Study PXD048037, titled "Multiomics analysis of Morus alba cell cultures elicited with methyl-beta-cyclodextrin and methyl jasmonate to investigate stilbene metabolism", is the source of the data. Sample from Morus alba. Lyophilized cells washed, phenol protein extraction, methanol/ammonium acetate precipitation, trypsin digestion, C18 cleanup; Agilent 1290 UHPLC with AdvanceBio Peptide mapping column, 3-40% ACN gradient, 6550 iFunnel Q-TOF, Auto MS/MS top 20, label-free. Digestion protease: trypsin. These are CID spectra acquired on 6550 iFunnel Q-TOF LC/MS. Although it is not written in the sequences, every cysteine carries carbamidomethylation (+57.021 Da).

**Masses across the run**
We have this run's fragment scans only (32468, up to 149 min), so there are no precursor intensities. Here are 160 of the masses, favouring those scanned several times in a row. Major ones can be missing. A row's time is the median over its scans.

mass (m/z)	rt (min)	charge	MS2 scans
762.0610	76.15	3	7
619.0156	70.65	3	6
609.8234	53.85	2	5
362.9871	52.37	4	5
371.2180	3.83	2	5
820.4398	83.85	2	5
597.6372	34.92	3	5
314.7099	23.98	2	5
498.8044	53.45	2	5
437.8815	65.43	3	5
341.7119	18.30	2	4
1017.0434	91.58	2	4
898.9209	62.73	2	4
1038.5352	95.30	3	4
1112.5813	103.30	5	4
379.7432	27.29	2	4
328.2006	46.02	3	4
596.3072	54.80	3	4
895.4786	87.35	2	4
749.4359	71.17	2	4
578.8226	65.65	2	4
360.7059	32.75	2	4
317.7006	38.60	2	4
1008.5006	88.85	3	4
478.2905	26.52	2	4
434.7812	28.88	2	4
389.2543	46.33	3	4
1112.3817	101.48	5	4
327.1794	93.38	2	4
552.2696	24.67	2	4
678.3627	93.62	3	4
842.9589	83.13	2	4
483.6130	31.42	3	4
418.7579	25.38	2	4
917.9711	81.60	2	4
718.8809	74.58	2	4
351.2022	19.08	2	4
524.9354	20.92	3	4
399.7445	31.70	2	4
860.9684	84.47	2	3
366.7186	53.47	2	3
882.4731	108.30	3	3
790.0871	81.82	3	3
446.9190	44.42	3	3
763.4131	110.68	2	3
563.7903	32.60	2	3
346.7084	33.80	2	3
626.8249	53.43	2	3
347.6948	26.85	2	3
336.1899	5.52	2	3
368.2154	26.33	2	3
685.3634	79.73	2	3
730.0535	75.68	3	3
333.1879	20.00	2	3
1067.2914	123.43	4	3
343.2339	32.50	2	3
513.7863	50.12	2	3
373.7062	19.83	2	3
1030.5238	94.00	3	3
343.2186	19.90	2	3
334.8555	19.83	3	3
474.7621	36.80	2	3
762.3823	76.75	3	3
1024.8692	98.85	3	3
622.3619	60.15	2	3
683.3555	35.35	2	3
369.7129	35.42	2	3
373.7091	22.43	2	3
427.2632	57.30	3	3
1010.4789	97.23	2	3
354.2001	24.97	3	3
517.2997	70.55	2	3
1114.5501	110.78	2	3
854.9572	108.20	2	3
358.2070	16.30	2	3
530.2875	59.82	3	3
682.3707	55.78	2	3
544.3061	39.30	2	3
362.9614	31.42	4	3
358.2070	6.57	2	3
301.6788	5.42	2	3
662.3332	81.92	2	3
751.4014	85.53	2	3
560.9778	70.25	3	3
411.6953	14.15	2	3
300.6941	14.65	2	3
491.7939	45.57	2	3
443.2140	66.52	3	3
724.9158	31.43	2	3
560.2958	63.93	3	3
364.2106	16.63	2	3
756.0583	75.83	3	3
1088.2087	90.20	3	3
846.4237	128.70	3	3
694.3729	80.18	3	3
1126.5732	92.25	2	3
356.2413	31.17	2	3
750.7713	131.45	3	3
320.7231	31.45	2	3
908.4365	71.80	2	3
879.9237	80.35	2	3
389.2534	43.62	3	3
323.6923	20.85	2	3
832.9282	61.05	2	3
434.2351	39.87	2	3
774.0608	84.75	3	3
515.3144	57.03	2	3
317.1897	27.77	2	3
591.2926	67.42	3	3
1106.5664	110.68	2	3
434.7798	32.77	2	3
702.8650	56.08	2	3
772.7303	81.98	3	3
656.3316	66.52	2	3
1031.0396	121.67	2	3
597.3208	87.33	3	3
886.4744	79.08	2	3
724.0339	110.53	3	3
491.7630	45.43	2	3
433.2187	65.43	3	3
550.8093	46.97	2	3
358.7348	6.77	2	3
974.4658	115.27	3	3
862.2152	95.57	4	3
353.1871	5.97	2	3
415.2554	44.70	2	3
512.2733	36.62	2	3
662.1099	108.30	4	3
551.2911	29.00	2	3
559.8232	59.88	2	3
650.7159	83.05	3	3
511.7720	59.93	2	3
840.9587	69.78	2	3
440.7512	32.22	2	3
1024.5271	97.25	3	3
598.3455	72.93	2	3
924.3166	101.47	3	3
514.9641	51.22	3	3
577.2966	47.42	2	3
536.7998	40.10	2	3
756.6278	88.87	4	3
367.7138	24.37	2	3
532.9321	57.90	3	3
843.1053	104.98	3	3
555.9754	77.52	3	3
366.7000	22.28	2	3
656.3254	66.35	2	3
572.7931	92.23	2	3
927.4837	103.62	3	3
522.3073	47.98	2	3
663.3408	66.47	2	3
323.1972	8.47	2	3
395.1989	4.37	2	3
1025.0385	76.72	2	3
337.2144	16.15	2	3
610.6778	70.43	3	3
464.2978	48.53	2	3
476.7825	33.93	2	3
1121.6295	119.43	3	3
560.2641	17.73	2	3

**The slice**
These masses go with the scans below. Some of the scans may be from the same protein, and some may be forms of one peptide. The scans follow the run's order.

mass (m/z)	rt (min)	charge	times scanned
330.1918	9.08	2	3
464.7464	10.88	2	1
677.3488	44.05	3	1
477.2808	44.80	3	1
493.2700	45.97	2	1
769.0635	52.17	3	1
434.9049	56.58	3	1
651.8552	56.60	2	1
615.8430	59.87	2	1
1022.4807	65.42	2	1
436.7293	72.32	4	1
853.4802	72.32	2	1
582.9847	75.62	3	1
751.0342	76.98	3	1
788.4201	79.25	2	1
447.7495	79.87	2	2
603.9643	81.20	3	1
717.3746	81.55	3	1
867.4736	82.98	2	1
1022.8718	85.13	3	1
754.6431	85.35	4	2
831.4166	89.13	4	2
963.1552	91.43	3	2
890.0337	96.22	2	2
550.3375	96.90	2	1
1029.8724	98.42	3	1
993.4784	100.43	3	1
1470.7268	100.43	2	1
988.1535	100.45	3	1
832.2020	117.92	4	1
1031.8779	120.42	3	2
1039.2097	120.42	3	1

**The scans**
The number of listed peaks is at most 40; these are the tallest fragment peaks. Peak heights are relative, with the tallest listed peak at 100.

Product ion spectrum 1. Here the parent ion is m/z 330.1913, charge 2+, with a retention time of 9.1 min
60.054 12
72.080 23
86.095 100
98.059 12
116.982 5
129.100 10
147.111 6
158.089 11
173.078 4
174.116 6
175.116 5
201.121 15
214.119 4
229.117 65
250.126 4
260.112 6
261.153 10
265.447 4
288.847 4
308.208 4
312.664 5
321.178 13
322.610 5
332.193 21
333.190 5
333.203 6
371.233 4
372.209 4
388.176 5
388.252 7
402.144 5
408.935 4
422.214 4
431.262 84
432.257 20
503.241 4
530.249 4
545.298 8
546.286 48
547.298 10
Matches: unidentified

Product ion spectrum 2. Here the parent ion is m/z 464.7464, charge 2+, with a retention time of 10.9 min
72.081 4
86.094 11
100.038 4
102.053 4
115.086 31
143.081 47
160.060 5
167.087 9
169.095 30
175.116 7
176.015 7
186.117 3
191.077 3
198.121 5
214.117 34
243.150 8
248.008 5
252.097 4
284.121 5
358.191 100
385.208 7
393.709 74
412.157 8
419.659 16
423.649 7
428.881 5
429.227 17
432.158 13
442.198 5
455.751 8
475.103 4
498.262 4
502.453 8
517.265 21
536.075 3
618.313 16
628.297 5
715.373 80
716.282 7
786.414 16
Matches:
  AAAPTNEVR: 99%
Source protein: Protein SPIRAL1-like 1 (L484_026438, W9QNX4, Morus notabilis)
Explained peaks: imm V (72.08), a2 (115.09), b2 (143.08), int(AP) (169.10), y1 (175.12), b3 (214.12), y6 2+ (358.19), y7 2+ (393.71), y8 2+ (429.23), y4 (517.27), y5 (618.31), y6 (715.37), y7 (786.41)

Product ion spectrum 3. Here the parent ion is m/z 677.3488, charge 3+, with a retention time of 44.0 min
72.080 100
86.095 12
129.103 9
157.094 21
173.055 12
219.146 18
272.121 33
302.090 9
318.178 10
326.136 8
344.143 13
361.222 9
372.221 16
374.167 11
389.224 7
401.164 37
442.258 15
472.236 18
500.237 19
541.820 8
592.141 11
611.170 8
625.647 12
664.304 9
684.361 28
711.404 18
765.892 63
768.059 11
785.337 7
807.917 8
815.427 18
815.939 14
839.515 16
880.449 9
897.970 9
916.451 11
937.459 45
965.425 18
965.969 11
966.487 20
Matches:
  VGDEVYGDINEKPLEPQK: 90%
Source protein: Quinone oxidoreductase-like protein (L484_020498, W9SPT9, Morus notabilis)
Explained peaks: imm V (72.08), imm L/I (86.10), a2 (129.10), b2 (157.09), int(GD) (173.06), b3 (272.12), int(DEV-H2O) (326.14), int(DEV) (344.14), y3 (372.22), b4 (401.16), a5 (472.24), b5 (500.24), y12 2+ (684.36), y6 (711.40), y13 2+ (765.89), y14 2+ (815.43), y7 (839.52), y16 2+ (937.46), y17 2+ (965.97)

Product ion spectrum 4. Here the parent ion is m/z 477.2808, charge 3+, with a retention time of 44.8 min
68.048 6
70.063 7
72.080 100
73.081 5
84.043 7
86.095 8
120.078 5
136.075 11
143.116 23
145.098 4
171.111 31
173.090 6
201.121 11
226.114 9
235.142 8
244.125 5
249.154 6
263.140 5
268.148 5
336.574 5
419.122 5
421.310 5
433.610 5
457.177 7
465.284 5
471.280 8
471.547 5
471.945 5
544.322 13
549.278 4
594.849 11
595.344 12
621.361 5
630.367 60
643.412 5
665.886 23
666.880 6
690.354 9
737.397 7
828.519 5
Matches:
  VAATASTGKLELLR: 85%
Source protein: Quinone oxidoreductase-like protein (L484_020498, W9SPT9, Morus notabilis)
Explained peaks: imm V (72.08), imm E-H2O (84.04), imm L/I (86.10), a2 (143.12), b2 (171.11), int(AT) (173.09), int(AAT) (244.13), y8 2+ (465.28), p-H2O 3+ (471.28), y10 2+ (544.32), y11 2+ (594.85), y12-H2O 2+ (621.36), y12 2+ (630.37), y5 (643.41), y13 2+ (665.89), y7 (828.52)

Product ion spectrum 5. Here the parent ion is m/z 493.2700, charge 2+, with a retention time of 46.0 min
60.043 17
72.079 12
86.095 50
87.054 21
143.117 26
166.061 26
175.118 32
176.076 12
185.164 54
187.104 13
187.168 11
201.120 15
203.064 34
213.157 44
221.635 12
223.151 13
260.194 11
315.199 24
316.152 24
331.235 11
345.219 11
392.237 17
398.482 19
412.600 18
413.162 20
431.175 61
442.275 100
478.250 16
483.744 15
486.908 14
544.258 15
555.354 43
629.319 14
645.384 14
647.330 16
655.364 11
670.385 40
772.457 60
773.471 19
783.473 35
Matches:
  SDLDIPAVR: 99%
Source protein: Nas2 N-terminal domain-containing protein (L484_002870, W9RLF8, Morus notabilis)
Explained peaks: a1 (60.04), imm V (72.08), imm L/I (86.10), y1 (175.12), b2 (203.06), b3 (316.15), y3 (345.22), y7 2+ (392.24), b4-H2O (413.16), b4 (431.18), y4 (442.28), b5 (544.26), y5 (555.35), y6 (670.39), y7 (783.47)

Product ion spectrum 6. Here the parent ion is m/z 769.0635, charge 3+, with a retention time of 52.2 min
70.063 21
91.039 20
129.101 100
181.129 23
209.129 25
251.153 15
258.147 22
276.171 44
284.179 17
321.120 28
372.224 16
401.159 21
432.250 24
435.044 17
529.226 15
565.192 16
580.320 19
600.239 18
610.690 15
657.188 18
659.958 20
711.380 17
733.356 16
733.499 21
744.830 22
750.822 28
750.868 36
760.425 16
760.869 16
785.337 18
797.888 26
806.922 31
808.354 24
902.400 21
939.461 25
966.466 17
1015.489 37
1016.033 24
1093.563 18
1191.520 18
Matches:
  FKVGDEVYGDINEKPLEPQK: 60%
Source protein: Quinone oxidoreductase-like protein (L484_020498, W9SPT9, Morus notabilis), if the peptide is right
Explained peaks: imm P (70.06), y1-H2O (129.10), y2-NH3 (258.15), b2 (276.17), y3 (372.22), b14 2+ (797.89), y14-NH3 2+ (806.92), y18 2+ (1015.49)

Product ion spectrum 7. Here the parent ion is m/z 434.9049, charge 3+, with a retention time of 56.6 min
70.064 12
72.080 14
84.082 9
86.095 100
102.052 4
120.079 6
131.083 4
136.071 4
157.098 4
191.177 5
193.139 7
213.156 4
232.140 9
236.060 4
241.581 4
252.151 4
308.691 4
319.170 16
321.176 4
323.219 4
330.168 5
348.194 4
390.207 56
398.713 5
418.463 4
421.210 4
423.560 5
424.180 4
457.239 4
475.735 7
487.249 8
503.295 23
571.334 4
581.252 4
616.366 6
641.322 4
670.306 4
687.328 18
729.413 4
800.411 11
Matches:
  GK[Carbamyl]DITELIASGR: 60%
  [Carbamyl]-GKDITELIASGR: 25%
These differ only in where the modification sits.
Source protein: 60S acidic ribosomal protein P2B (L484_009000, W9QTA2, Morus notabilis)
Explained peaks, assuming the first: imm L/I (86.10), y2 (232.14), y5 2+ (252.15), y6 2+ (308.69), y3 (319.17), y4 (390.21), b4 (457.24), y5 (503.30), b6-NH3 (670.31), b6 (687.33), b7 (800.41)

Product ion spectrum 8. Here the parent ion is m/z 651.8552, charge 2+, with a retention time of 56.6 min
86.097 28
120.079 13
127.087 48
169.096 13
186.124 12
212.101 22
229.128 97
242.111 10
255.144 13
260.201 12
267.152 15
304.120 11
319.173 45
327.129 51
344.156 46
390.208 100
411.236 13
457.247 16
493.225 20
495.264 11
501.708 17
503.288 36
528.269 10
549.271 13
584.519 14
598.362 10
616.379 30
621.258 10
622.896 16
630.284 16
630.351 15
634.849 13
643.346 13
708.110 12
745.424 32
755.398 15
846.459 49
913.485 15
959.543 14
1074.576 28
Matches:
  GK[Carbamyl]DITELIASGR: 85%
  [Carbamyl]-GKDITELIASGR: 5%
These differ only in where the modification sits.
Source protein: 60S acidic ribosomal protein P2B (L484_009000, W9QTA2, Morus notabilis)
Explained peaks, assuming the first: imm L/I (86.10), b2-NH3 (212.10), b2 (229.13), y3 (319.17), b3-NH3 (327.13), b3 (344.16), y4 (390.21), b4 (457.25), y5 (503.29), y6-H2O (598.36), y6 (616.38), p-NH3 2+ (643.35), y7 (745.42), y8 (846.46), b8 (913.49), y9 (959.54), y10 (1074.58)

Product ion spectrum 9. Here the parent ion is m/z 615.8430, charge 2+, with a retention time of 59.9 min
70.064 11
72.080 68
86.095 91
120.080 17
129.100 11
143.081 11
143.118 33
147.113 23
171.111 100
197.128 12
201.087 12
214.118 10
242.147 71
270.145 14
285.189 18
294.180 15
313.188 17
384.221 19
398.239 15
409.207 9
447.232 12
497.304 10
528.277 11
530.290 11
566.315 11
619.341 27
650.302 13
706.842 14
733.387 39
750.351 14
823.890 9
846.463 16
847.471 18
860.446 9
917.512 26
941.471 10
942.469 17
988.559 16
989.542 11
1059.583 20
Matches:
  VAAAALNPIDFK via the M+1 peak: 90%
Source protein: Quinone oxidoreductase-like protein (L484_020498, W9SPT9, Morus notabilis)
Explained peaks: imm P (70.06), imm V (72.08), imm L/I (86.10), imm F (120.08), y1-H2O (129.10), int(AA) (143.08), a2 (143.12), y1 (147.11), b2 (171.11), int(AAA) (214.12), b3 (242.15), a4 (285.19), y2 (294.18), b4 (313.19), b5 (384.22), y3 (409.21), b6 (497.30), y10 2+ (530.29), y5 (619.34), y6 (733.39), y7 (846.46), y7 M+1 (847.47), y8 (917.51), y9 (988.56), y10 (1059.58)

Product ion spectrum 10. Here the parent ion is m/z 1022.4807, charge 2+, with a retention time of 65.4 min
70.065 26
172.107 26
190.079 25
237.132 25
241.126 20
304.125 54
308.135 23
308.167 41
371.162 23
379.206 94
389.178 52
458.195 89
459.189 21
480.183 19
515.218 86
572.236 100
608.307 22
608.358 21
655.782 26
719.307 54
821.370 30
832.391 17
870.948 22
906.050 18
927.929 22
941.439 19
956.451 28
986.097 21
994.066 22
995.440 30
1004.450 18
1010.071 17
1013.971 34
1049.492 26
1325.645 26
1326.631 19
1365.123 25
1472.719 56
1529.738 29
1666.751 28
Matches:
  VHAAPGGGSSLDYLFGGPGGGGN: 99%
Source protein: Protein SPIRAL1-like 1 (L484_026438, W9QNX4, Morus notabilis)
Explained peaks: imm P (70.07), y2 (190.08), b2 (237.13), y4 (304.13), b3 (308.17), b4 (379.21), y6 (458.20), y7 (515.22), y8 (572.24), y9 (719.31), b10 (821.37), y10 (832.39), b21 2+ (927.93), b22 2+ (956.45), y11 (995.44), p-NH3 2+ (1013.97), b12 (1049.49), b14 (1325.65), b15 (1472.72), b16 (1529.74)

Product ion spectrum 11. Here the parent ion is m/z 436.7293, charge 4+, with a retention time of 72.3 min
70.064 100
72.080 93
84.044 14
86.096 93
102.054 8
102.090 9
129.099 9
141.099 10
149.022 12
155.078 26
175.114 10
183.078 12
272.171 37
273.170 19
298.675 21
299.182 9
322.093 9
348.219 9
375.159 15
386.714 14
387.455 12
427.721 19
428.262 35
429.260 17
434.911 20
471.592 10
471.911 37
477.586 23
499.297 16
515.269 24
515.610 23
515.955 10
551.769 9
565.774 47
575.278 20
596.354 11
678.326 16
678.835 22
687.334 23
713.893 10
Matches:
  EALEGADVVIIPAGVPR + a calcium ion in place of two protons (+37.947 Da) (site open): 40%
Source protein: Malate dehydrogenase (L484_018688, W9S9W9, Morus notabilis), if the peptide is right
Explained peaks: imm P (70.06), imm V (72.08), imm E-H2O (84.04), imm L/I (86.10), a1 (102.05), b2-H2O (183.08), y2 (272.17), y6 2+ (298.68), y4 (428.26), y5 (499.30), y6 (596.35)

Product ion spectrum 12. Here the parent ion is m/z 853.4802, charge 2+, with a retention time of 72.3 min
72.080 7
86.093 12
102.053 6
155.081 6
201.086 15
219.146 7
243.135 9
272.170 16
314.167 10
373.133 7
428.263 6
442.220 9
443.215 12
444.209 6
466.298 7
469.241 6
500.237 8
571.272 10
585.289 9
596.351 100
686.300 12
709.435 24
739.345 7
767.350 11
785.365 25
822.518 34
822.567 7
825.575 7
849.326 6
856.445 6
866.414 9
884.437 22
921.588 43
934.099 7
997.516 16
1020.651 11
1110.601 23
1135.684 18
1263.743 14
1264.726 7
Matches:
  EALEGADVVIIPAGVPR: 99%
Source protein: Malate dehydrogenase (L484_018688, W9S9W9, Morus notabilis)
Explained peaks: imm V (72.08), a1 (102.05), b2 (201.09), int(LE) (243.14), y2 (272.17), b3 (314.17), int(EGAD) (373.13), y4 (428.26), b4 (443.22), b5 (500.24), b6 (571.27), y6 (596.35), b7 (686.30), y7 (709.44), b8-H2O (767.35), b8 (785.37), y8 (822.52), a9 (856.45), b9-H2O (866.41), b9 (884.44), y9 (921.59), b10 (997.52), y10 (1020.65), b11 (1110.60), y11 (1135.68), y13 (1263.74)

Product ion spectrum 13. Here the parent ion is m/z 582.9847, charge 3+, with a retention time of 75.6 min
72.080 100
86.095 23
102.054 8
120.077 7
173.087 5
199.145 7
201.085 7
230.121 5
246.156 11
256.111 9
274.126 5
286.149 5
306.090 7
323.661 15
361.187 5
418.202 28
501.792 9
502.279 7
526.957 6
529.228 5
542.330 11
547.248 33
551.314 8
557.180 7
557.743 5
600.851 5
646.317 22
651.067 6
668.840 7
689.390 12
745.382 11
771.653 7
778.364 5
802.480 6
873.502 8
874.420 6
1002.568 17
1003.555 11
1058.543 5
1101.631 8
Matches:
  ADFIQAVERSIAGIEK: 60%
Source protein: ATP-dependent zinc metalloprotease FTSH 9 (L484_022057, W9RPJ8, Morus notabilis), if the peptide is right
Explained peaks: imm V (72.08), imm L/I (86.10), imm E (102.05), int(ER) (286.15), y9 2+ (501.79), y10 2+ (551.31), b6 (646.32), b7 (745.38), y8 (873.50), b8 (874.42), y9 (1002.57), y10 (1101.63)

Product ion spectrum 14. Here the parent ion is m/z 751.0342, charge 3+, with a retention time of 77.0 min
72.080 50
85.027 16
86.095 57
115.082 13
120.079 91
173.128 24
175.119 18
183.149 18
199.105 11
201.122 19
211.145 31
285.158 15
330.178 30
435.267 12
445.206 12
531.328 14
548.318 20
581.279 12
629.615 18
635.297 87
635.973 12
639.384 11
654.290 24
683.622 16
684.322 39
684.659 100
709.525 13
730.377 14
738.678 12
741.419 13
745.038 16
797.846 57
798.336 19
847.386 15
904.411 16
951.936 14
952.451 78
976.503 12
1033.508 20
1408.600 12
Matches:
  VTFPLVWTNTCCSHPLYR: 90%
Source protein: isopentenyl-diphosphate Delta-isomerase (IDI, A0A0M4LB00, Morus alba)
Explained peaks: imm V (72.08), imm L/I (86.10), imm F (120.08), a2 (173.13), y1 (175.12), int(PL-CO) (183.15), b2 (201.12), int(PL) (211.15), b3-H2O (330.18), y4 (548.32), y15 3+ (635.30), b6-H2O (639.38), y10 2+ (654.29), y16 3+ (684.32), p-H2O 3+ (745.04), y12 2+ (797.85), y13 2+ (847.39), y15 2+ (952.45), y11 (1408.60)

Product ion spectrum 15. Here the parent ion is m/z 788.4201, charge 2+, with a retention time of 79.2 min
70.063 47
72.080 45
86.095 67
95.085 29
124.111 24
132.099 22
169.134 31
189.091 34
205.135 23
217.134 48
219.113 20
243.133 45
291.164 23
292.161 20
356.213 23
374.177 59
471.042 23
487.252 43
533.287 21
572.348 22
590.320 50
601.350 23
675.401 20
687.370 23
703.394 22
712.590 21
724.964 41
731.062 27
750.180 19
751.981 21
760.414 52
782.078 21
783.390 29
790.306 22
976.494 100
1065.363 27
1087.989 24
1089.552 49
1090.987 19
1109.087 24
Matches:
  LMELLSEGLGLESGK: 98%
Source protein: 1-aminocyclopropane-1-carboxylate oxidase-1-like protein (L484_019158, W9RGR3, Morus notabilis)
Explained peaks: imm L/I (86.10), a2 (217.13), y3 (291.16), int(ELL) (356.21), b3 (374.18), b4 (487.25), y5 (533.29), y6 (590.32), b6 (687.37), y7 (703.39), y8 (760.41), y10 (976.49), y11 (1089.55)

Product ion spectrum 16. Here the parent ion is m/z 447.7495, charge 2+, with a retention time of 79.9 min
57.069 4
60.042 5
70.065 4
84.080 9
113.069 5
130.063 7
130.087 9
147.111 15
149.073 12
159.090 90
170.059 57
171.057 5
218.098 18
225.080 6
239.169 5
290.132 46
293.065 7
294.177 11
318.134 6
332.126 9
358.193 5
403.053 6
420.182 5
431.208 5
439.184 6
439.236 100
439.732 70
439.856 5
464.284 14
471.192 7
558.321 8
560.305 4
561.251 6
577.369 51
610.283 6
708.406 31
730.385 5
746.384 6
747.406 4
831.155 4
Matches:
  WMLGLFK: 99%
Source protein: Quinone oxidoreductase-like protein (L484_020498, W9SPT9, Morus notabilis)
Explained peaks: imm K-NH3 (84.08), y1-NH3 (130.09), y1 (147.11), imm W (159.09), a2 (290.13), y2 (294.18), b3 (431.21), p-NH3 2+ (439.24), y4 (464.28), y5 (577.37), y6 (708.41)

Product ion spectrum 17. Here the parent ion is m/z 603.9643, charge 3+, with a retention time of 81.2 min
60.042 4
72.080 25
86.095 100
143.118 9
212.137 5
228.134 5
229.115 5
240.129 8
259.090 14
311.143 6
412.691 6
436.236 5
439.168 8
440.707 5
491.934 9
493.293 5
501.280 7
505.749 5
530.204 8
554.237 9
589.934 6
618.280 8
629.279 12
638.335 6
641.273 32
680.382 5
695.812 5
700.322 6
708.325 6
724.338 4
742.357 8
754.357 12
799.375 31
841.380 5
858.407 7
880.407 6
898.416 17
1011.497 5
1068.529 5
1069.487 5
Matches:
  N[Deamidated]GVEEVLGLGSLSDYEK: 95%
Source protein: Malate dehydrogenase (L484_018688, W9S9W9, Morus notabilis)
Explained peaks: imm V (72.08), imm L/I (86.10), int(GLG) (228.13), int(VE) (229.12), int(EE) (259.09), y7-NH3 2+ (412.69), y8-H2O 2+ (440.71), b5 (530.20), y4 (554.24), b6 (629.28), y5 (641.27), b7-H2O (724.34), b7 (742.36), y6 (754.36), b8 (799.38), y7 (841.38), y8-H2O (880.41), y8 (898.42), y9 (1011.50), y10 (1068.53)

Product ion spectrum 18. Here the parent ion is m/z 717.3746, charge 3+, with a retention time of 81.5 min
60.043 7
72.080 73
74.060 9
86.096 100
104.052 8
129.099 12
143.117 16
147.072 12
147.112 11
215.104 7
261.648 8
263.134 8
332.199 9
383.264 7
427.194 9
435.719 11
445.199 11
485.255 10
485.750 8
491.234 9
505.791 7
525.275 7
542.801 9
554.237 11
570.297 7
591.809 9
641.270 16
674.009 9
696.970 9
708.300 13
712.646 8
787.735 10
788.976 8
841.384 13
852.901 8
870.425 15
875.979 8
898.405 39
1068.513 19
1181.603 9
Matches:
  LGK[Carbamyl]NGVEEVLGLGSLSDYEK: 25%
  [Carbamyl]-LGKNGVEEVLGLGSLSDYEK: 5%
These differ only in where the modification sits.
Source protein: Malate dehydrogenase (L484_018688, W9S9W9, Morus notabilis), if the peptide is right
Explained peaks, assuming the first: imm S (60.04), imm V (72.08), y1 2+ (74.06), imm L/I (86.10), a2 (143.12), y1 (147.11), int(VLGL) (383.26), b8 2+ (435.72), b9 2+ (485.26), y4 (554.24), b11 2+ (570.30), y5 (641.27), y7 (841.38), b8 (870.43), y8 (898.41), y10 (1068.51), y11 (1181.60)

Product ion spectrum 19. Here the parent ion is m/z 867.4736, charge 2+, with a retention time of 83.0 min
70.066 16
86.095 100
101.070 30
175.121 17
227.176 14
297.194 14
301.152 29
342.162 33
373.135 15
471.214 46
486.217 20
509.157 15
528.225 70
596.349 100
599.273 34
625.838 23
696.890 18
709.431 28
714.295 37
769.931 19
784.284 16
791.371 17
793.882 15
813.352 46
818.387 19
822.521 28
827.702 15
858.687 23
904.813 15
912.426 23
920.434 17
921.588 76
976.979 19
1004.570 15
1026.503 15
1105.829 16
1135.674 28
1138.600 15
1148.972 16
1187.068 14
Compared with scan 12, this peptide measures about 27.99 Da heavier. The peaks in common include that scan's y6, y7, y8, y9 and y11. Moved by the same mass: scan 12's b3 to 342.16, b4 to 471.21, b5 to 528.23, b6 to 599.27, b7 to 714.30.
Matches:
  [Formyl]-EALEGADVVIIPAGVPR: 90%
Source protein: Malate dehydrogenase (L484_018688, W9S9W9, Morus notabilis)
Explained peaks: imm P (70.07), imm L/I (86.10), y1 (175.12), int(II) (227.18), b3 (342.16), int(EGAD) (373.14), b4 (471.21), b5 (528.23), y6 (596.35), b6 (599.27), y14 2+ (696.89), y7 (709.43), b7 (714.30), b8 (813.35), y8 (822.52), b9 (912.43), y9 (921.59), y11 (1135.67), b11 (1138.60)

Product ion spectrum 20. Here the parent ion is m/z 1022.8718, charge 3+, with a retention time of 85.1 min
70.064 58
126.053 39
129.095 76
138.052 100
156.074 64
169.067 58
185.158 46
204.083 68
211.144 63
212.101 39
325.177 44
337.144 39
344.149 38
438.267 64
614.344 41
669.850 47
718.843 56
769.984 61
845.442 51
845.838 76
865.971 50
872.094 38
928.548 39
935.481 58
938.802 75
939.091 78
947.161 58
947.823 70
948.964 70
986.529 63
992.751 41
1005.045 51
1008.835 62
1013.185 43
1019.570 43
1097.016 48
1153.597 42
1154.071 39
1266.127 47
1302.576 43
Matches:
  LNPLVSHLSLYDIAATPGVAADVSHINTR + a sodium ion in place of a proton (+21.982 Da) (site open): 25%
Source protein: Malate dehydrogenase (L484_018688, W9S9W9, Morus notabilis), if the peptide is right
Explained peaks: imm P (70.06), b4 (438.27), b16 2+ (865.97), y27 3+ (947.16), y22 2+ (1153.60)

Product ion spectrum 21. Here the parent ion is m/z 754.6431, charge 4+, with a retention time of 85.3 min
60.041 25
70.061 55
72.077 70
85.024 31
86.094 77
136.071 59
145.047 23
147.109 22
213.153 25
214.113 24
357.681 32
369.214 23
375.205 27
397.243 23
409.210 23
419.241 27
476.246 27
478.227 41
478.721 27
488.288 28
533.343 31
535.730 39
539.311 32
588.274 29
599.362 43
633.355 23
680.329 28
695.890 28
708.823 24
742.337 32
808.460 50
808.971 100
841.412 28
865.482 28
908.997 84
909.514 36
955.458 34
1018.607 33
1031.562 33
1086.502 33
Matches:
  YCPHALVNMISNPVNSTVPIASEVFKK: 90%
Source protein: Malate dehydrogenase (L484_018688, W9S9W9, Morus notabilis)
Explained peaks: y6 2+ (369.21), int(PHAL) (419.24), b8 2+ (478.23), y15 3+ (539.31), y5-NH3 (633.36), b6 (742.34), y7 (808.46), b7 (841.41), y16 2+ (865.48), y17 2+ (909.00), b8 (955.46), y9 (1018.61), b9 (1086.50)

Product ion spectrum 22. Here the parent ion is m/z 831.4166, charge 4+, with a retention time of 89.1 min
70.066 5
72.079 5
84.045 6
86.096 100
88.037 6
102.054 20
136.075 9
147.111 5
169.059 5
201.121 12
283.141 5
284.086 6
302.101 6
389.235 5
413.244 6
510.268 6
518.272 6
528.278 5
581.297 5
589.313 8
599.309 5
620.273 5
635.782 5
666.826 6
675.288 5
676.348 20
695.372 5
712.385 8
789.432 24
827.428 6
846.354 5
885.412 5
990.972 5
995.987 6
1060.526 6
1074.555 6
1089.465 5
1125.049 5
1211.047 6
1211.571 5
Matches: unidentified

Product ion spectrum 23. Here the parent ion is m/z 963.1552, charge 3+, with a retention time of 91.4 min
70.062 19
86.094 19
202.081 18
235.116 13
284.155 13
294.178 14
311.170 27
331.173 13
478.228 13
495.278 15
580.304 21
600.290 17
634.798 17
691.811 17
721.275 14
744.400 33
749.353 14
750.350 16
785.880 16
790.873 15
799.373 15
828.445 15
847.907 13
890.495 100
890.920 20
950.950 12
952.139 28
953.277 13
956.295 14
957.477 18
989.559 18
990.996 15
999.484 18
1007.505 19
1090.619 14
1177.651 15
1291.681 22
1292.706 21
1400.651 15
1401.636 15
Matches:
  YCPHALVNMISNPVNSTVPIASEVFK: 90%
Source protein: Malate dehydrogenase (L484_018688, W9S9W9, Morus notabilis)
Explained peaks: imm P (70.06), imm L/I (86.09), int(SN) (202.08), y2 (294.18), int(NPV) (311.17), b8 2+ (478.23), y9 2+ (495.28), b10 2+ (600.29), b11-H2O 2+ (634.80), b12-H2O 2+ (691.81), y14 2+ (744.40), b13 2+ (749.35), y8 (890.50), b16-NH3 2+ (890.92), p-NH3 3+ (957.48), y9 (989.56), b18 2+ (999.48), y10 (1090.62), y11 (1177.65), y12 (1291.68), b12 (1400.65)

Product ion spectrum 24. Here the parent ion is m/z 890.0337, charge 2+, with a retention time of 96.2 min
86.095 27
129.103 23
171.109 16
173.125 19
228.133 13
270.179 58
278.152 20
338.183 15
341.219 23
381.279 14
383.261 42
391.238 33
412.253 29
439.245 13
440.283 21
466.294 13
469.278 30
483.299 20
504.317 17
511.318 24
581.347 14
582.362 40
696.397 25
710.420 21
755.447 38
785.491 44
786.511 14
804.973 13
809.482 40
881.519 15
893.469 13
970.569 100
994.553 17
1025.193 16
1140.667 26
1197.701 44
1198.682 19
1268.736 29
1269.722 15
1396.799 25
Matches:
  VAVLGAAGGIGQPLALLMK: 99%
Source protein: Malate dehydrogenase (L484_018688, W9S9W9, Morus notabilis)
Explained peaks: imm L/I (86.10), y1-H2O (129.10), b2 (171.11), int(GGI) (228.13), b3 (270.18), y2 (278.15), b4 (383.26), y3 (391.24), b5 (440.28), y4 (504.32), b6 (511.32), b7 (582.36), b9 (696.40), y16 2+ (755.45), y7 (785.49), y17 2+ (804.97), b10 (809.48), p-NH3 2+ (881.52), y9 (970.57), b12 (994.55), y11 (1140.67), y12 (1197.70), y13 (1268.74), y15 (1396.80)

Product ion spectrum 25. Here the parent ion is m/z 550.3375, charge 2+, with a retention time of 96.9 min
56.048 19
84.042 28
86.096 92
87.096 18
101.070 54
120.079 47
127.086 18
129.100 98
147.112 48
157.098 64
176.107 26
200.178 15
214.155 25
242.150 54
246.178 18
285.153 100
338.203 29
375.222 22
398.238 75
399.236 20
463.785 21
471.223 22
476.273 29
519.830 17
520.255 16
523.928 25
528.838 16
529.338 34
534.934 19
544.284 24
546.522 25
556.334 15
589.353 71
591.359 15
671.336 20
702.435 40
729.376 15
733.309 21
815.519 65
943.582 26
Matches:
  [Carbamyl]-IQLLLTEVK: 90%
Source protein: 60S acidic ribosomal protein P2B (L484_009000, W9QTA2, Morus notabilis)
Explained peaks: imm L/I (86.10), imm Q (101.07), a1 (129.10), y1 (147.11), b1 (157.10), int(QL-CO) (214.16), int(QL) (242.15), y2 (246.18), b2 (285.15), y3 (375.22), b3 (398.24), y4 (476.27), y5 (589.35), y6 (702.44), y7 (815.52), y8 (943.58)

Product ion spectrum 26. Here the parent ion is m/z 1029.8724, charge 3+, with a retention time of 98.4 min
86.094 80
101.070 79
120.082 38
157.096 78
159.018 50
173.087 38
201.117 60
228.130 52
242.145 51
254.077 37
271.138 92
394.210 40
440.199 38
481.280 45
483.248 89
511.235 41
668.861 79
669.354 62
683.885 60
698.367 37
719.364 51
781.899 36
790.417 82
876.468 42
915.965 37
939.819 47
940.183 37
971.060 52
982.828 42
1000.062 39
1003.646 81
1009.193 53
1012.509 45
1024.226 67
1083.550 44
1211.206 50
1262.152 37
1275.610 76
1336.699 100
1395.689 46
Matches:
  [Carbamyl]-LNPLVSHLSLYDIAATPGVAADVSHINTR: 35%
Source protein: Malate dehydrogenase (L484_018688, W9S9W9, Morus notabilis), if the peptide is right
Explained peaks: imm L/I (86.09), b1 (157.10), b2 (271.14), b7-NH3 2+ (394.21), b4 (481.28), y13 2+ (668.86), b12 2+ (698.37), y14 2+ (719.36), b14-NH3 2+ (781.90), b14 2+ (790.42), b16 2+ (876.47), y9 (1012.51), y10 (1083.55), y13 (1336.70)

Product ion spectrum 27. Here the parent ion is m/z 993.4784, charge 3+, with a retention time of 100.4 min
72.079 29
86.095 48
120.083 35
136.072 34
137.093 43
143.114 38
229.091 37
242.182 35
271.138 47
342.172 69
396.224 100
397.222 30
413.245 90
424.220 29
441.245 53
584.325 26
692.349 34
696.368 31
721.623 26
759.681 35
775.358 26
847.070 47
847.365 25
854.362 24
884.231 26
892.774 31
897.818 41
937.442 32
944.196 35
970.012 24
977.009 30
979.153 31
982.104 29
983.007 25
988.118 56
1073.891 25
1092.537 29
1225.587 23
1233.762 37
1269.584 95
Matches: none found

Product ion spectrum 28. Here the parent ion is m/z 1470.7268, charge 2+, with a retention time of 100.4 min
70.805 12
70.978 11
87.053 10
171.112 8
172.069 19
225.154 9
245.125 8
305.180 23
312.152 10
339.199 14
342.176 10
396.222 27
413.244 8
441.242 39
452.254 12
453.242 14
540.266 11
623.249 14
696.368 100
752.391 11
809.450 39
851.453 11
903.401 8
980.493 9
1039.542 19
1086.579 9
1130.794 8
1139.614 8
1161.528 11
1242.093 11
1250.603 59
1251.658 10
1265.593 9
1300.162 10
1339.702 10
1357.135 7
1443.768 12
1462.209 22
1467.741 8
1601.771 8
Matches:
  GLNGVPDVVECSFVQSNVTELPFFASK: 99%
Source protein: Malate dehydrogenase (L484_018688, W9S9W9, Morus notabilis)
Explained peaks: b2 (171.11), y3 (305.18), int(VPD) (312.15), b4 (342.18), b5 (441.24), y4 (452.25), int(PDVVE) (540.27), y6 (696.37), b8 (752.39), y7 (809.45), b9 (851.45), b10 (980.49), y9 (1039.54), y22-NH3 2+ (1242.09), y22 2+ (1250.60), p-NH3 2+ (1462.21), y13 (1467.74), b15 (1601.77)

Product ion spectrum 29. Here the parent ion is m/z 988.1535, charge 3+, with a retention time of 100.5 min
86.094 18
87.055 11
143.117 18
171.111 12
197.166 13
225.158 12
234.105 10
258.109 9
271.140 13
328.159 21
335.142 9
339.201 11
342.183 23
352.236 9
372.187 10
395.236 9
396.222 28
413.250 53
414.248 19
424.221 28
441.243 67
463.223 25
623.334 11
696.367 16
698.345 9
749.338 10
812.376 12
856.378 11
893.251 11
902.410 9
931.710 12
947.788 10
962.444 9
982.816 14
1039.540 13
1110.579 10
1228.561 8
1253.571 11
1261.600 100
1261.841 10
Matches:
  GLNGVPDVVECSFVQSNVTELPFFASK + a sodium ion in place of a proton (+21.982 Da) (site open): 40%
Source protein: Malate dehydrogenase (L484_018688, W9S9W9, Morus notabilis), if the peptide is right
Explained peaks: imm L/I (86.09), imm N (87.06), a2 (143.12), b2 (171.11), int(NGV) (271.14), y7-H2O 2+ (396.22), a5 (413.25), b5-NH3 (424.22), b5 (441.24), y6 (696.37), y9 (1039.54), y22 2+ (1261.60)

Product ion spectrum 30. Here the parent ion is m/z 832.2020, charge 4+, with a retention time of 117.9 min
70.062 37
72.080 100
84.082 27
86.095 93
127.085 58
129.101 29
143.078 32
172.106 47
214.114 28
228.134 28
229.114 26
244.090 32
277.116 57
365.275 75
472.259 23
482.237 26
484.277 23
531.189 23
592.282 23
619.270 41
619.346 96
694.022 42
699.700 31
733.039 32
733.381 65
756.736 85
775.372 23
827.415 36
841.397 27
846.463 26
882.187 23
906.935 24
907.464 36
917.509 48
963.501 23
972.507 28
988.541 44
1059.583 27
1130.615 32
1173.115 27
Matches:
  FEENVGVPDLKEDQVLIK[Carbamyl]VAAAALNPIDFK: 30%
  FEENVGVPDLK[Carbamyl]EDQVLIKVAAAALNPIDFK: 10%
These differ only in where the modification sits.
Source protein: Quinone oxidoreductase-like protein (L484_020498, W9SPT9, Morus notabilis), if the peptide is right
Explained peaks, assuming the first: imm P (70.06), imm V (72.08), imm K-NH3 (84.08), imm L/I (86.10), y1-H2O (129.10), int(QV) (228.13), int(EN) (244.09), b2 (277.12), b5 (619.27), y5 (619.35), b18 3+ (699.70), y6 (733.38), b7 (775.37), b15-H2O 2+ (841.40), y7 (846.46), y8 (917.51), b17 2+ (963.50), y9 (988.54), y10 (1059.58), y11 (1130.62)

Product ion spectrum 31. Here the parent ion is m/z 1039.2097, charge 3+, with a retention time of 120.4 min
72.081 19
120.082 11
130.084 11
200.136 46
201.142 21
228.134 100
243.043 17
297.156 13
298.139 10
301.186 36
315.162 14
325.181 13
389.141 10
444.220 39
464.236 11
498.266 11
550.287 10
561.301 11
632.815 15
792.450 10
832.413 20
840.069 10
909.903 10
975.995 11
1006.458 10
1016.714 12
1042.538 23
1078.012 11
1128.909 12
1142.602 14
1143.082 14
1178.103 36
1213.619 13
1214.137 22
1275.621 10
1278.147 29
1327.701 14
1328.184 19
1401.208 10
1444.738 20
Matches:
  NLSFVEAASLPLALETAYGGLELAQFSPGK and a sodium ion in place of a proton (+21.982 Da), position not fixed by the fragments: 40%
Source protein: Quinone oxidoreductase-like protein (L484_020498, W9SPT9, Morus notabilis), if the peptide is right
Explained peaks: imm V (72.08), imm F (120.08), a2 (200.14), b2 (228.13), b3-H2O (297.16), b3-NH3 (298.14), y3 (301.19), b3 (315.16), b4-H2O (444.22), b5 (561.30), b8 (832.41), y20 2+ (1042.54), y22 2+ (1142.60), y23 2+ (1178.10), y24 2+ (1213.62), y25 2+ (1278.15), y26 2+ (1327.70), y27 2+ (1401.21), y28 2+ (1444.74)

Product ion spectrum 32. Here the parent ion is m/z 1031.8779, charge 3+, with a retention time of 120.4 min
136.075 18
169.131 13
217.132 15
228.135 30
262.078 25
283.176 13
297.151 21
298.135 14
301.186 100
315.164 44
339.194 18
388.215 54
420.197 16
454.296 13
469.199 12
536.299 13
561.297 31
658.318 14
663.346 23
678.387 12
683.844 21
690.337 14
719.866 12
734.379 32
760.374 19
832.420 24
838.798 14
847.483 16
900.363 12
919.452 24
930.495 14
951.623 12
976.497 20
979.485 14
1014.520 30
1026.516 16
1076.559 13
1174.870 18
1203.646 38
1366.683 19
Matches:
  NLSFVEAASLPLALETAYGGLELAQFSPGK: 90%
Source protein: Quinone oxidoreductase-like protein (L484_020498, W9SPT9, Morus notabilis)
Explained peaks: imm Y (136.08), b2 (228.14), y3-H2O (283.18), b3-H2O (297.15), b3-NH3 (298.14), y3 (301.19), b3 (315.16), y4 (388.22), y10-H2O 2+ (536.30), b5 (561.30), y6 (663.35), y13 2+ (683.84), b6 (690.34), y7 (734.38), b8 (832.42), y8 (847.48), b9 (919.45), y9 (976.50), b10-H2O (1014.52), y12 (1203.65), y13 (1366.68)

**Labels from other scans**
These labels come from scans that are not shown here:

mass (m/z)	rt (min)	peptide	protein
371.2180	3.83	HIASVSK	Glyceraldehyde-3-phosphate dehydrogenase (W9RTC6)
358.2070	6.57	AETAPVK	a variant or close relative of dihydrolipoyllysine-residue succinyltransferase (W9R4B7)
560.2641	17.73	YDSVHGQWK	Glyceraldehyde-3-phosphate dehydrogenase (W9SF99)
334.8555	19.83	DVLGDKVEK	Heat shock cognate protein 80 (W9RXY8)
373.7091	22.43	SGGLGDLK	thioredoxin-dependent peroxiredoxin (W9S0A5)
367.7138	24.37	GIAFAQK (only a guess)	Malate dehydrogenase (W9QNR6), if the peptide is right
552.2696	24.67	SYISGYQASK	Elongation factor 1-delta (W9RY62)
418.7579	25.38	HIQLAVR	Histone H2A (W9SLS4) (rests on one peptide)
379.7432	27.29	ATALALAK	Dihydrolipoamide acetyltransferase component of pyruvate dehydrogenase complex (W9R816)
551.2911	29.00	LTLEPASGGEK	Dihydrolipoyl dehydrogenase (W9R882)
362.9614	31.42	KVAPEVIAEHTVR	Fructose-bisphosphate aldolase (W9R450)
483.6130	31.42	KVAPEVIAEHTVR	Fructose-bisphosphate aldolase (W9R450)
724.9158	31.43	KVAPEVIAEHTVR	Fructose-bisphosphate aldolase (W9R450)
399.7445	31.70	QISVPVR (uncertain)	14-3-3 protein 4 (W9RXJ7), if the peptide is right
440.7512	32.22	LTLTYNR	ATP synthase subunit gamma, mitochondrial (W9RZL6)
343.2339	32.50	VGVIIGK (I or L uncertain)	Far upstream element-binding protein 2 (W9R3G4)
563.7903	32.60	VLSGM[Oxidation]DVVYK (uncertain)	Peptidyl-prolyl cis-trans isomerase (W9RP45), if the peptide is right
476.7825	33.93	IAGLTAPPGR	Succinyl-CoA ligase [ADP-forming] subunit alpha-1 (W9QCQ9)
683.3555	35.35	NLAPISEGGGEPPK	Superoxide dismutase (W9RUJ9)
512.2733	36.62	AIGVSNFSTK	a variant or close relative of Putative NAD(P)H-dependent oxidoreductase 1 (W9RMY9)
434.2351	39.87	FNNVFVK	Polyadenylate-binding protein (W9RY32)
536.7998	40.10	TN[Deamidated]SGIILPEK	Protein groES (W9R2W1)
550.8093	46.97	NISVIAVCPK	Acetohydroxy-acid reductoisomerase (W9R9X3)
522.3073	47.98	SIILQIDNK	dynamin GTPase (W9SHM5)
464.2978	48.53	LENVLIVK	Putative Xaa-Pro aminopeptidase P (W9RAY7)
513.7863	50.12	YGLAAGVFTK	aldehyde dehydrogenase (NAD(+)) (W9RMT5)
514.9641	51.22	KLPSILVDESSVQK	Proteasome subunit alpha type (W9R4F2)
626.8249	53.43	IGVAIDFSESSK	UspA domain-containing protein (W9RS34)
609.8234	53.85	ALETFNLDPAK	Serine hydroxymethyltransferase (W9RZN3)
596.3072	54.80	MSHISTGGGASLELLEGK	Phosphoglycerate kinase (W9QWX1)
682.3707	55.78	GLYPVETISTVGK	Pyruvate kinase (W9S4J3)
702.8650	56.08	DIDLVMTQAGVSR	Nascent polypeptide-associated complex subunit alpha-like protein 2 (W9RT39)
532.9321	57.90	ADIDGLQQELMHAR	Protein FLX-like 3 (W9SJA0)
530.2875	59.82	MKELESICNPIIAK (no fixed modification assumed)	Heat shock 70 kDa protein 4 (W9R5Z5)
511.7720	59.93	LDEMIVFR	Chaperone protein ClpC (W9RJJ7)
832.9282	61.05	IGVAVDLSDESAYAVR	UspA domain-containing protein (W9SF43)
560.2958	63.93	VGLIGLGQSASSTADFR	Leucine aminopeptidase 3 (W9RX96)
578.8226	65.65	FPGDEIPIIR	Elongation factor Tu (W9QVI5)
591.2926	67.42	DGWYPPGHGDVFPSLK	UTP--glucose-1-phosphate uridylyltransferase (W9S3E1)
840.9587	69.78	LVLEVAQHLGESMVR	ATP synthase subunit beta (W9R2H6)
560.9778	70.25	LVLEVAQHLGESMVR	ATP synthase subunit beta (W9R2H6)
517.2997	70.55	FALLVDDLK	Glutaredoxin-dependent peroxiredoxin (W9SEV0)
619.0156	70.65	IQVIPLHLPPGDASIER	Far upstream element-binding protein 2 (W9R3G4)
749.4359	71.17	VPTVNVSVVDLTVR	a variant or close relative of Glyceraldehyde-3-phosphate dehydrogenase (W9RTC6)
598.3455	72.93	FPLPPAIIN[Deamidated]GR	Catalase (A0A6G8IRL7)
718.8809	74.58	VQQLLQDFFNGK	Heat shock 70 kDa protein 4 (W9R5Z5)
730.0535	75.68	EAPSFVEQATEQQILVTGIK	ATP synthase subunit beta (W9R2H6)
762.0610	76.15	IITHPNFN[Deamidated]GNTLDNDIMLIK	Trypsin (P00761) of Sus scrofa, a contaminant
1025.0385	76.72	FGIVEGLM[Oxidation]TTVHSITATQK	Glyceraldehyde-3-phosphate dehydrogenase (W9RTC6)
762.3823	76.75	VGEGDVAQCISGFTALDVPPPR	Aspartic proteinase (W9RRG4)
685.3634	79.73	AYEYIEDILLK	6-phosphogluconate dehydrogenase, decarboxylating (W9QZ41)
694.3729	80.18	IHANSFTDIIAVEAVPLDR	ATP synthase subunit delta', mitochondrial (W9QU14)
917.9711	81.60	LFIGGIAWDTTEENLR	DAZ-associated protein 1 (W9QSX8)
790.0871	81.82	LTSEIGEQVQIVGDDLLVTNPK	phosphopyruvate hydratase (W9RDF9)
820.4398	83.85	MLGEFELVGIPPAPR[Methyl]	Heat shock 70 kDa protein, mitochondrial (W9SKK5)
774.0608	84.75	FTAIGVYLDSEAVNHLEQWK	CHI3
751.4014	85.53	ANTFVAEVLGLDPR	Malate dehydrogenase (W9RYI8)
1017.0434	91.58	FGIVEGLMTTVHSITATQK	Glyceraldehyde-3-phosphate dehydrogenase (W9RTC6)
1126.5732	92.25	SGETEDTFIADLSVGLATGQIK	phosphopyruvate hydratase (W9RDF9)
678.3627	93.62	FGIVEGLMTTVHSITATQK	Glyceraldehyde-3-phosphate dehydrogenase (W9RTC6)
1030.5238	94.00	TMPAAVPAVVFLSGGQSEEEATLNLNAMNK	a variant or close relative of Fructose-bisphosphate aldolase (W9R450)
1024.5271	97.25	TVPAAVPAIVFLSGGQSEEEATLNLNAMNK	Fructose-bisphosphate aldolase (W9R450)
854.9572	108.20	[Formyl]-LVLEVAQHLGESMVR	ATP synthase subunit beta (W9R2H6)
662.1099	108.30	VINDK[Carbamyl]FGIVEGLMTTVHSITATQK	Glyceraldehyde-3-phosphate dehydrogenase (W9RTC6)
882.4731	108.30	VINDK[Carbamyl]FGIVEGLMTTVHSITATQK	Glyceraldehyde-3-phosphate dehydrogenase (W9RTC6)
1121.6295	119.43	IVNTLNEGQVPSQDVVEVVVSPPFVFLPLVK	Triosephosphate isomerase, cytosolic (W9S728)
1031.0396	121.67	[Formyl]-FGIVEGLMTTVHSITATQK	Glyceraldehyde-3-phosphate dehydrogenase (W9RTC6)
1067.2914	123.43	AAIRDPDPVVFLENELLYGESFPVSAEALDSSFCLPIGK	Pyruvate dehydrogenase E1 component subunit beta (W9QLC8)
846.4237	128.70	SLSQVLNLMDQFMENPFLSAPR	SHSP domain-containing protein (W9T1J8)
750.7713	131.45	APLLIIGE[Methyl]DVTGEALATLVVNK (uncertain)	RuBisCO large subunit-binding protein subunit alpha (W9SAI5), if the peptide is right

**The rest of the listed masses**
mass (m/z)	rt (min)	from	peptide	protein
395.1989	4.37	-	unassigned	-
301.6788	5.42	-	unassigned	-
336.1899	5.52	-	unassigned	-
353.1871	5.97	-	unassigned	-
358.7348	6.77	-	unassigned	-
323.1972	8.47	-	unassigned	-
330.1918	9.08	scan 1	unassigned	-
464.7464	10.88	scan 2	AAAPTNEVR	Protein SPIRAL1-like 1 (W9QNX4)
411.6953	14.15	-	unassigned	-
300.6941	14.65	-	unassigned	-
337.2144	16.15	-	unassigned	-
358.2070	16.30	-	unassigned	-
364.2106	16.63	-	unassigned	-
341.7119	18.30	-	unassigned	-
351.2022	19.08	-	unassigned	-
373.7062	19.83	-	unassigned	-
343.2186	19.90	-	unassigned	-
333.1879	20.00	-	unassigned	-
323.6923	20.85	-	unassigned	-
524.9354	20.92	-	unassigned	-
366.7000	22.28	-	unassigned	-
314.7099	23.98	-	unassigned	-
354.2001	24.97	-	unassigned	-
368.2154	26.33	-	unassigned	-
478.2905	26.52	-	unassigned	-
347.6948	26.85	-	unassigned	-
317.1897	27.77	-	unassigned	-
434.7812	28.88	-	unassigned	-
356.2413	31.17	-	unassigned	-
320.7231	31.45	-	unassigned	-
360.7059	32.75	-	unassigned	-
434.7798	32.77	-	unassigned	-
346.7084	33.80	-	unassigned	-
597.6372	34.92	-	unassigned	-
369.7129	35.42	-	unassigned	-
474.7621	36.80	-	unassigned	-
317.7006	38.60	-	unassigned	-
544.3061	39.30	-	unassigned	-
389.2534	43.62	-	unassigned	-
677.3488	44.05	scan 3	VGDEVYGDINEKPLEPQK	Quinone oxidoreductase-like protein (W9SPT9)
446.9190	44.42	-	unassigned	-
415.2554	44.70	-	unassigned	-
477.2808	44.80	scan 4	VAATASTGKLELLR	Quinone oxidoreductase-like protein (W9SPT9)
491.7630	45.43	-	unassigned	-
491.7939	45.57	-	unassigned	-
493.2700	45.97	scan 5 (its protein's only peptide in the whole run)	SDLDIPAVR	Nas2 N-terminal domain-containing protein (W9RLF8) (rests on one peptide)
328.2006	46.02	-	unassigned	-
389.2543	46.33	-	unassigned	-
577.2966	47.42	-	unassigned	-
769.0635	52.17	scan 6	FKVGDEVYGDINEKPLEPQK (uncertain)	Quinone oxidoreductase-like protein (W9SPT9), if the peptide is right
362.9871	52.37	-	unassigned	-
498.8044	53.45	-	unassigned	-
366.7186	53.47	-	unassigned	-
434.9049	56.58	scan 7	GK[Carbamyl]DITELIASGR (site uncertain)	60S acidic ribosomal protein P2B (W9QTA2)
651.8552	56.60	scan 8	GK[Carbamyl]DITELIASGR (site uncertain)	60S acidic ribosomal protein P2B (W9QTA2)
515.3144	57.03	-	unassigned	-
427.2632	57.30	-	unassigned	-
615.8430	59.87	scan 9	VAAAALNPIDFK via the M+1 peak	Quinone oxidoreductase-like protein (W9SPT9)
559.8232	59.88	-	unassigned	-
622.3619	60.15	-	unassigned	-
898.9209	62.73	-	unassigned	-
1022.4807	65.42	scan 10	VHAAPGGGSSLDYLFGGPGGGGN	Protein SPIRAL1-like 1 (W9QNX4)
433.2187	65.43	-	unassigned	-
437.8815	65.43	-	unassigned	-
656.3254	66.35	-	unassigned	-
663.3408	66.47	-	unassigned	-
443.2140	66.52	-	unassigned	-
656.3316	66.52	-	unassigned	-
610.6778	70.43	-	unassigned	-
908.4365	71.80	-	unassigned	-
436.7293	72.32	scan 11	EALEGADVVIIPAGVPR with a calcium ion in place of two protons (+37.947 Da) (unlocalised) (only a guess)	Malate dehydrogenase (W9S9W9), if the peptide is right
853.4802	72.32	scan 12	EALEGADVVIIPAGVPR	Malate dehydrogenase (W9S9W9)
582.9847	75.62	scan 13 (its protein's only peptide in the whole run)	ADFIQAVERSIAGIEK (uncertain)	ATP-dependent zinc metalloprotease FTSH 9 (W9RPJ8), if the peptide is right (rests on one peptide)
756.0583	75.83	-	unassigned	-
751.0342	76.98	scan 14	VTFPLVWTNTCCSHPLYR	IDI
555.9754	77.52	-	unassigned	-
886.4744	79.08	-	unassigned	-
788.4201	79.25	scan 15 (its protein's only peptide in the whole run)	LMELLSEGLGLESGK	1-aminocyclopropane-1-carboxylate oxidase-1-like protein (W9RGR3) (rests on one peptide)
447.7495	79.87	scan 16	WMLGLFK	Quinone oxidoreductase-like protein (W9SPT9)
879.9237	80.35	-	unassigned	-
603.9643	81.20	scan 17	N[Deamidated]GVEEVLGLGSLSDYEK	Malate dehydrogenase (W9S9W9)
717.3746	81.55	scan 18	LGK[Carbamyl]NGVEEVLGLGSLSDYEK (only a guess)	Malate dehydrogenase (W9S9W9), if the peptide is right
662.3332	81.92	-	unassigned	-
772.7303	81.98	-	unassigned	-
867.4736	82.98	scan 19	[Formyl]-EALEGADVVIIPAGVPR	Malate dehydrogenase (W9S9W9)
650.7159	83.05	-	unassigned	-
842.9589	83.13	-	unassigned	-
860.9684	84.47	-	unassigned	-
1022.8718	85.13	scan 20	LNPLVSHLSLYDIAATPGVAADVSHINTR, carrying a sodium ion in place of a proton (+21.982 Da) at an undetermined site (only a guess)	Malate dehydrogenase (W9S9W9), if the peptide is right
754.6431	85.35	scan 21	YCPHALVNMISNPVNSTVPIASEVFKK	Malate dehydrogenase (W9S9W9)
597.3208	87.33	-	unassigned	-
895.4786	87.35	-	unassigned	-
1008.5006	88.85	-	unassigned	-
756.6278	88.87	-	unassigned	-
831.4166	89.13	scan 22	unassigned	-
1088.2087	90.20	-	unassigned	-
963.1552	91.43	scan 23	YCPHALVNMISNPVNSTVPIASEVFK	Malate dehydrogenase (W9S9W9)
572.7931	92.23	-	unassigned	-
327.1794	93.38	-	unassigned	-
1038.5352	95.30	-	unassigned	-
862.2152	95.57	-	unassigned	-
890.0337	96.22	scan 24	VAVLGAAGGIGQPLALLMK	Malate dehydrogenase (W9S9W9)
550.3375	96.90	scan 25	[Carbamyl]-IQLLLTEVK	60S acidic ribosomal protein P2B (W9QTA2)
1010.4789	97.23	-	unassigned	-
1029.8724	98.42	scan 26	[Carbamyl]-LNPLVSHLSLYDIAATPGVAADVSHINTR (only a guess)	Malate dehydrogenase (W9S9W9), if the peptide is right
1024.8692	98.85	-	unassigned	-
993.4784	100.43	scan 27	unassigned	-
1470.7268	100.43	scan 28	GLNGVPDVVECSFVQSNVTELPFFASK	Malate dehydrogenase (W9S9W9)
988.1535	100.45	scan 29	GLNGVPDVVECSFVQSNVTELPFFASK with a sodium ion in place of a proton (+21.982 Da); the site is not settled (only a guess)	Malate dehydrogenase (W9S9W9), if the peptide is right
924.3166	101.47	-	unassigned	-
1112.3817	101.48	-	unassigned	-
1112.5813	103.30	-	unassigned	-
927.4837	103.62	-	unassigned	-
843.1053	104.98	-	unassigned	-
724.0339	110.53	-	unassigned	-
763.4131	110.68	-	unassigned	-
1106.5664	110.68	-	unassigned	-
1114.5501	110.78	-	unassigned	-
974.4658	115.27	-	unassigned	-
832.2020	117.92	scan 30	FEENVGVPDLKEDQVLIK[Carbamyl]VAAAALNPIDFK (only a guess)	Quinone oxidoreductase-like protein (W9SPT9), if the peptide is right
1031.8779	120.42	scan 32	NLSFVEAASLPLALETAYGGLELAQFSPGK	Quinone oxidoreductase-like protein (W9SPT9)
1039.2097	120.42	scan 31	NLSFVEAASLPLALETAYGGLELAQFSPGK + a sodium ion in place of a proton (+21.982 Da) (site open) (only a guess)	Quinone oxidoreductase-like protein (W9SPT9), if the peptide is right

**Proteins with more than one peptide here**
- Scans 2 and 10: 2 peptides of Protein SPIRAL1-like 1 (L484_026438, W9QNX4, Morus notabilis). These scans cover residues 31-39 and 95-117 of its 117 residues.
- Scans 3, 4, 9, 16 and 32: 5 peptides of Quinone oxidoreductase-like protein (L484_020498, W9SPT9, Morus notabilis). These scans cover residues 43-61, 91-108, 129-158 and 186-199 of its 318 residues. Scans 6, 30 and 31 may belong here too.
- Scans 7, 8 and 25: 2 peptides of 60S acidic ribosomal protein P2B (L484_009000, W9QTA2, Morus notabilis). These scans cover residues 39-59 of its 116 residues.
- Scans 12, 17, 19, 21, 23, 24 and 28: 6 peptides of Malate dehydrogenase (L484_018688, W9S9W9, Morus notabilis). These scans cover residues 39-57, 100-116, 143-169, 277-303 and 309-325 of its 349 residues. Scans 11, 18, 20, 26 and 29 may belong here too.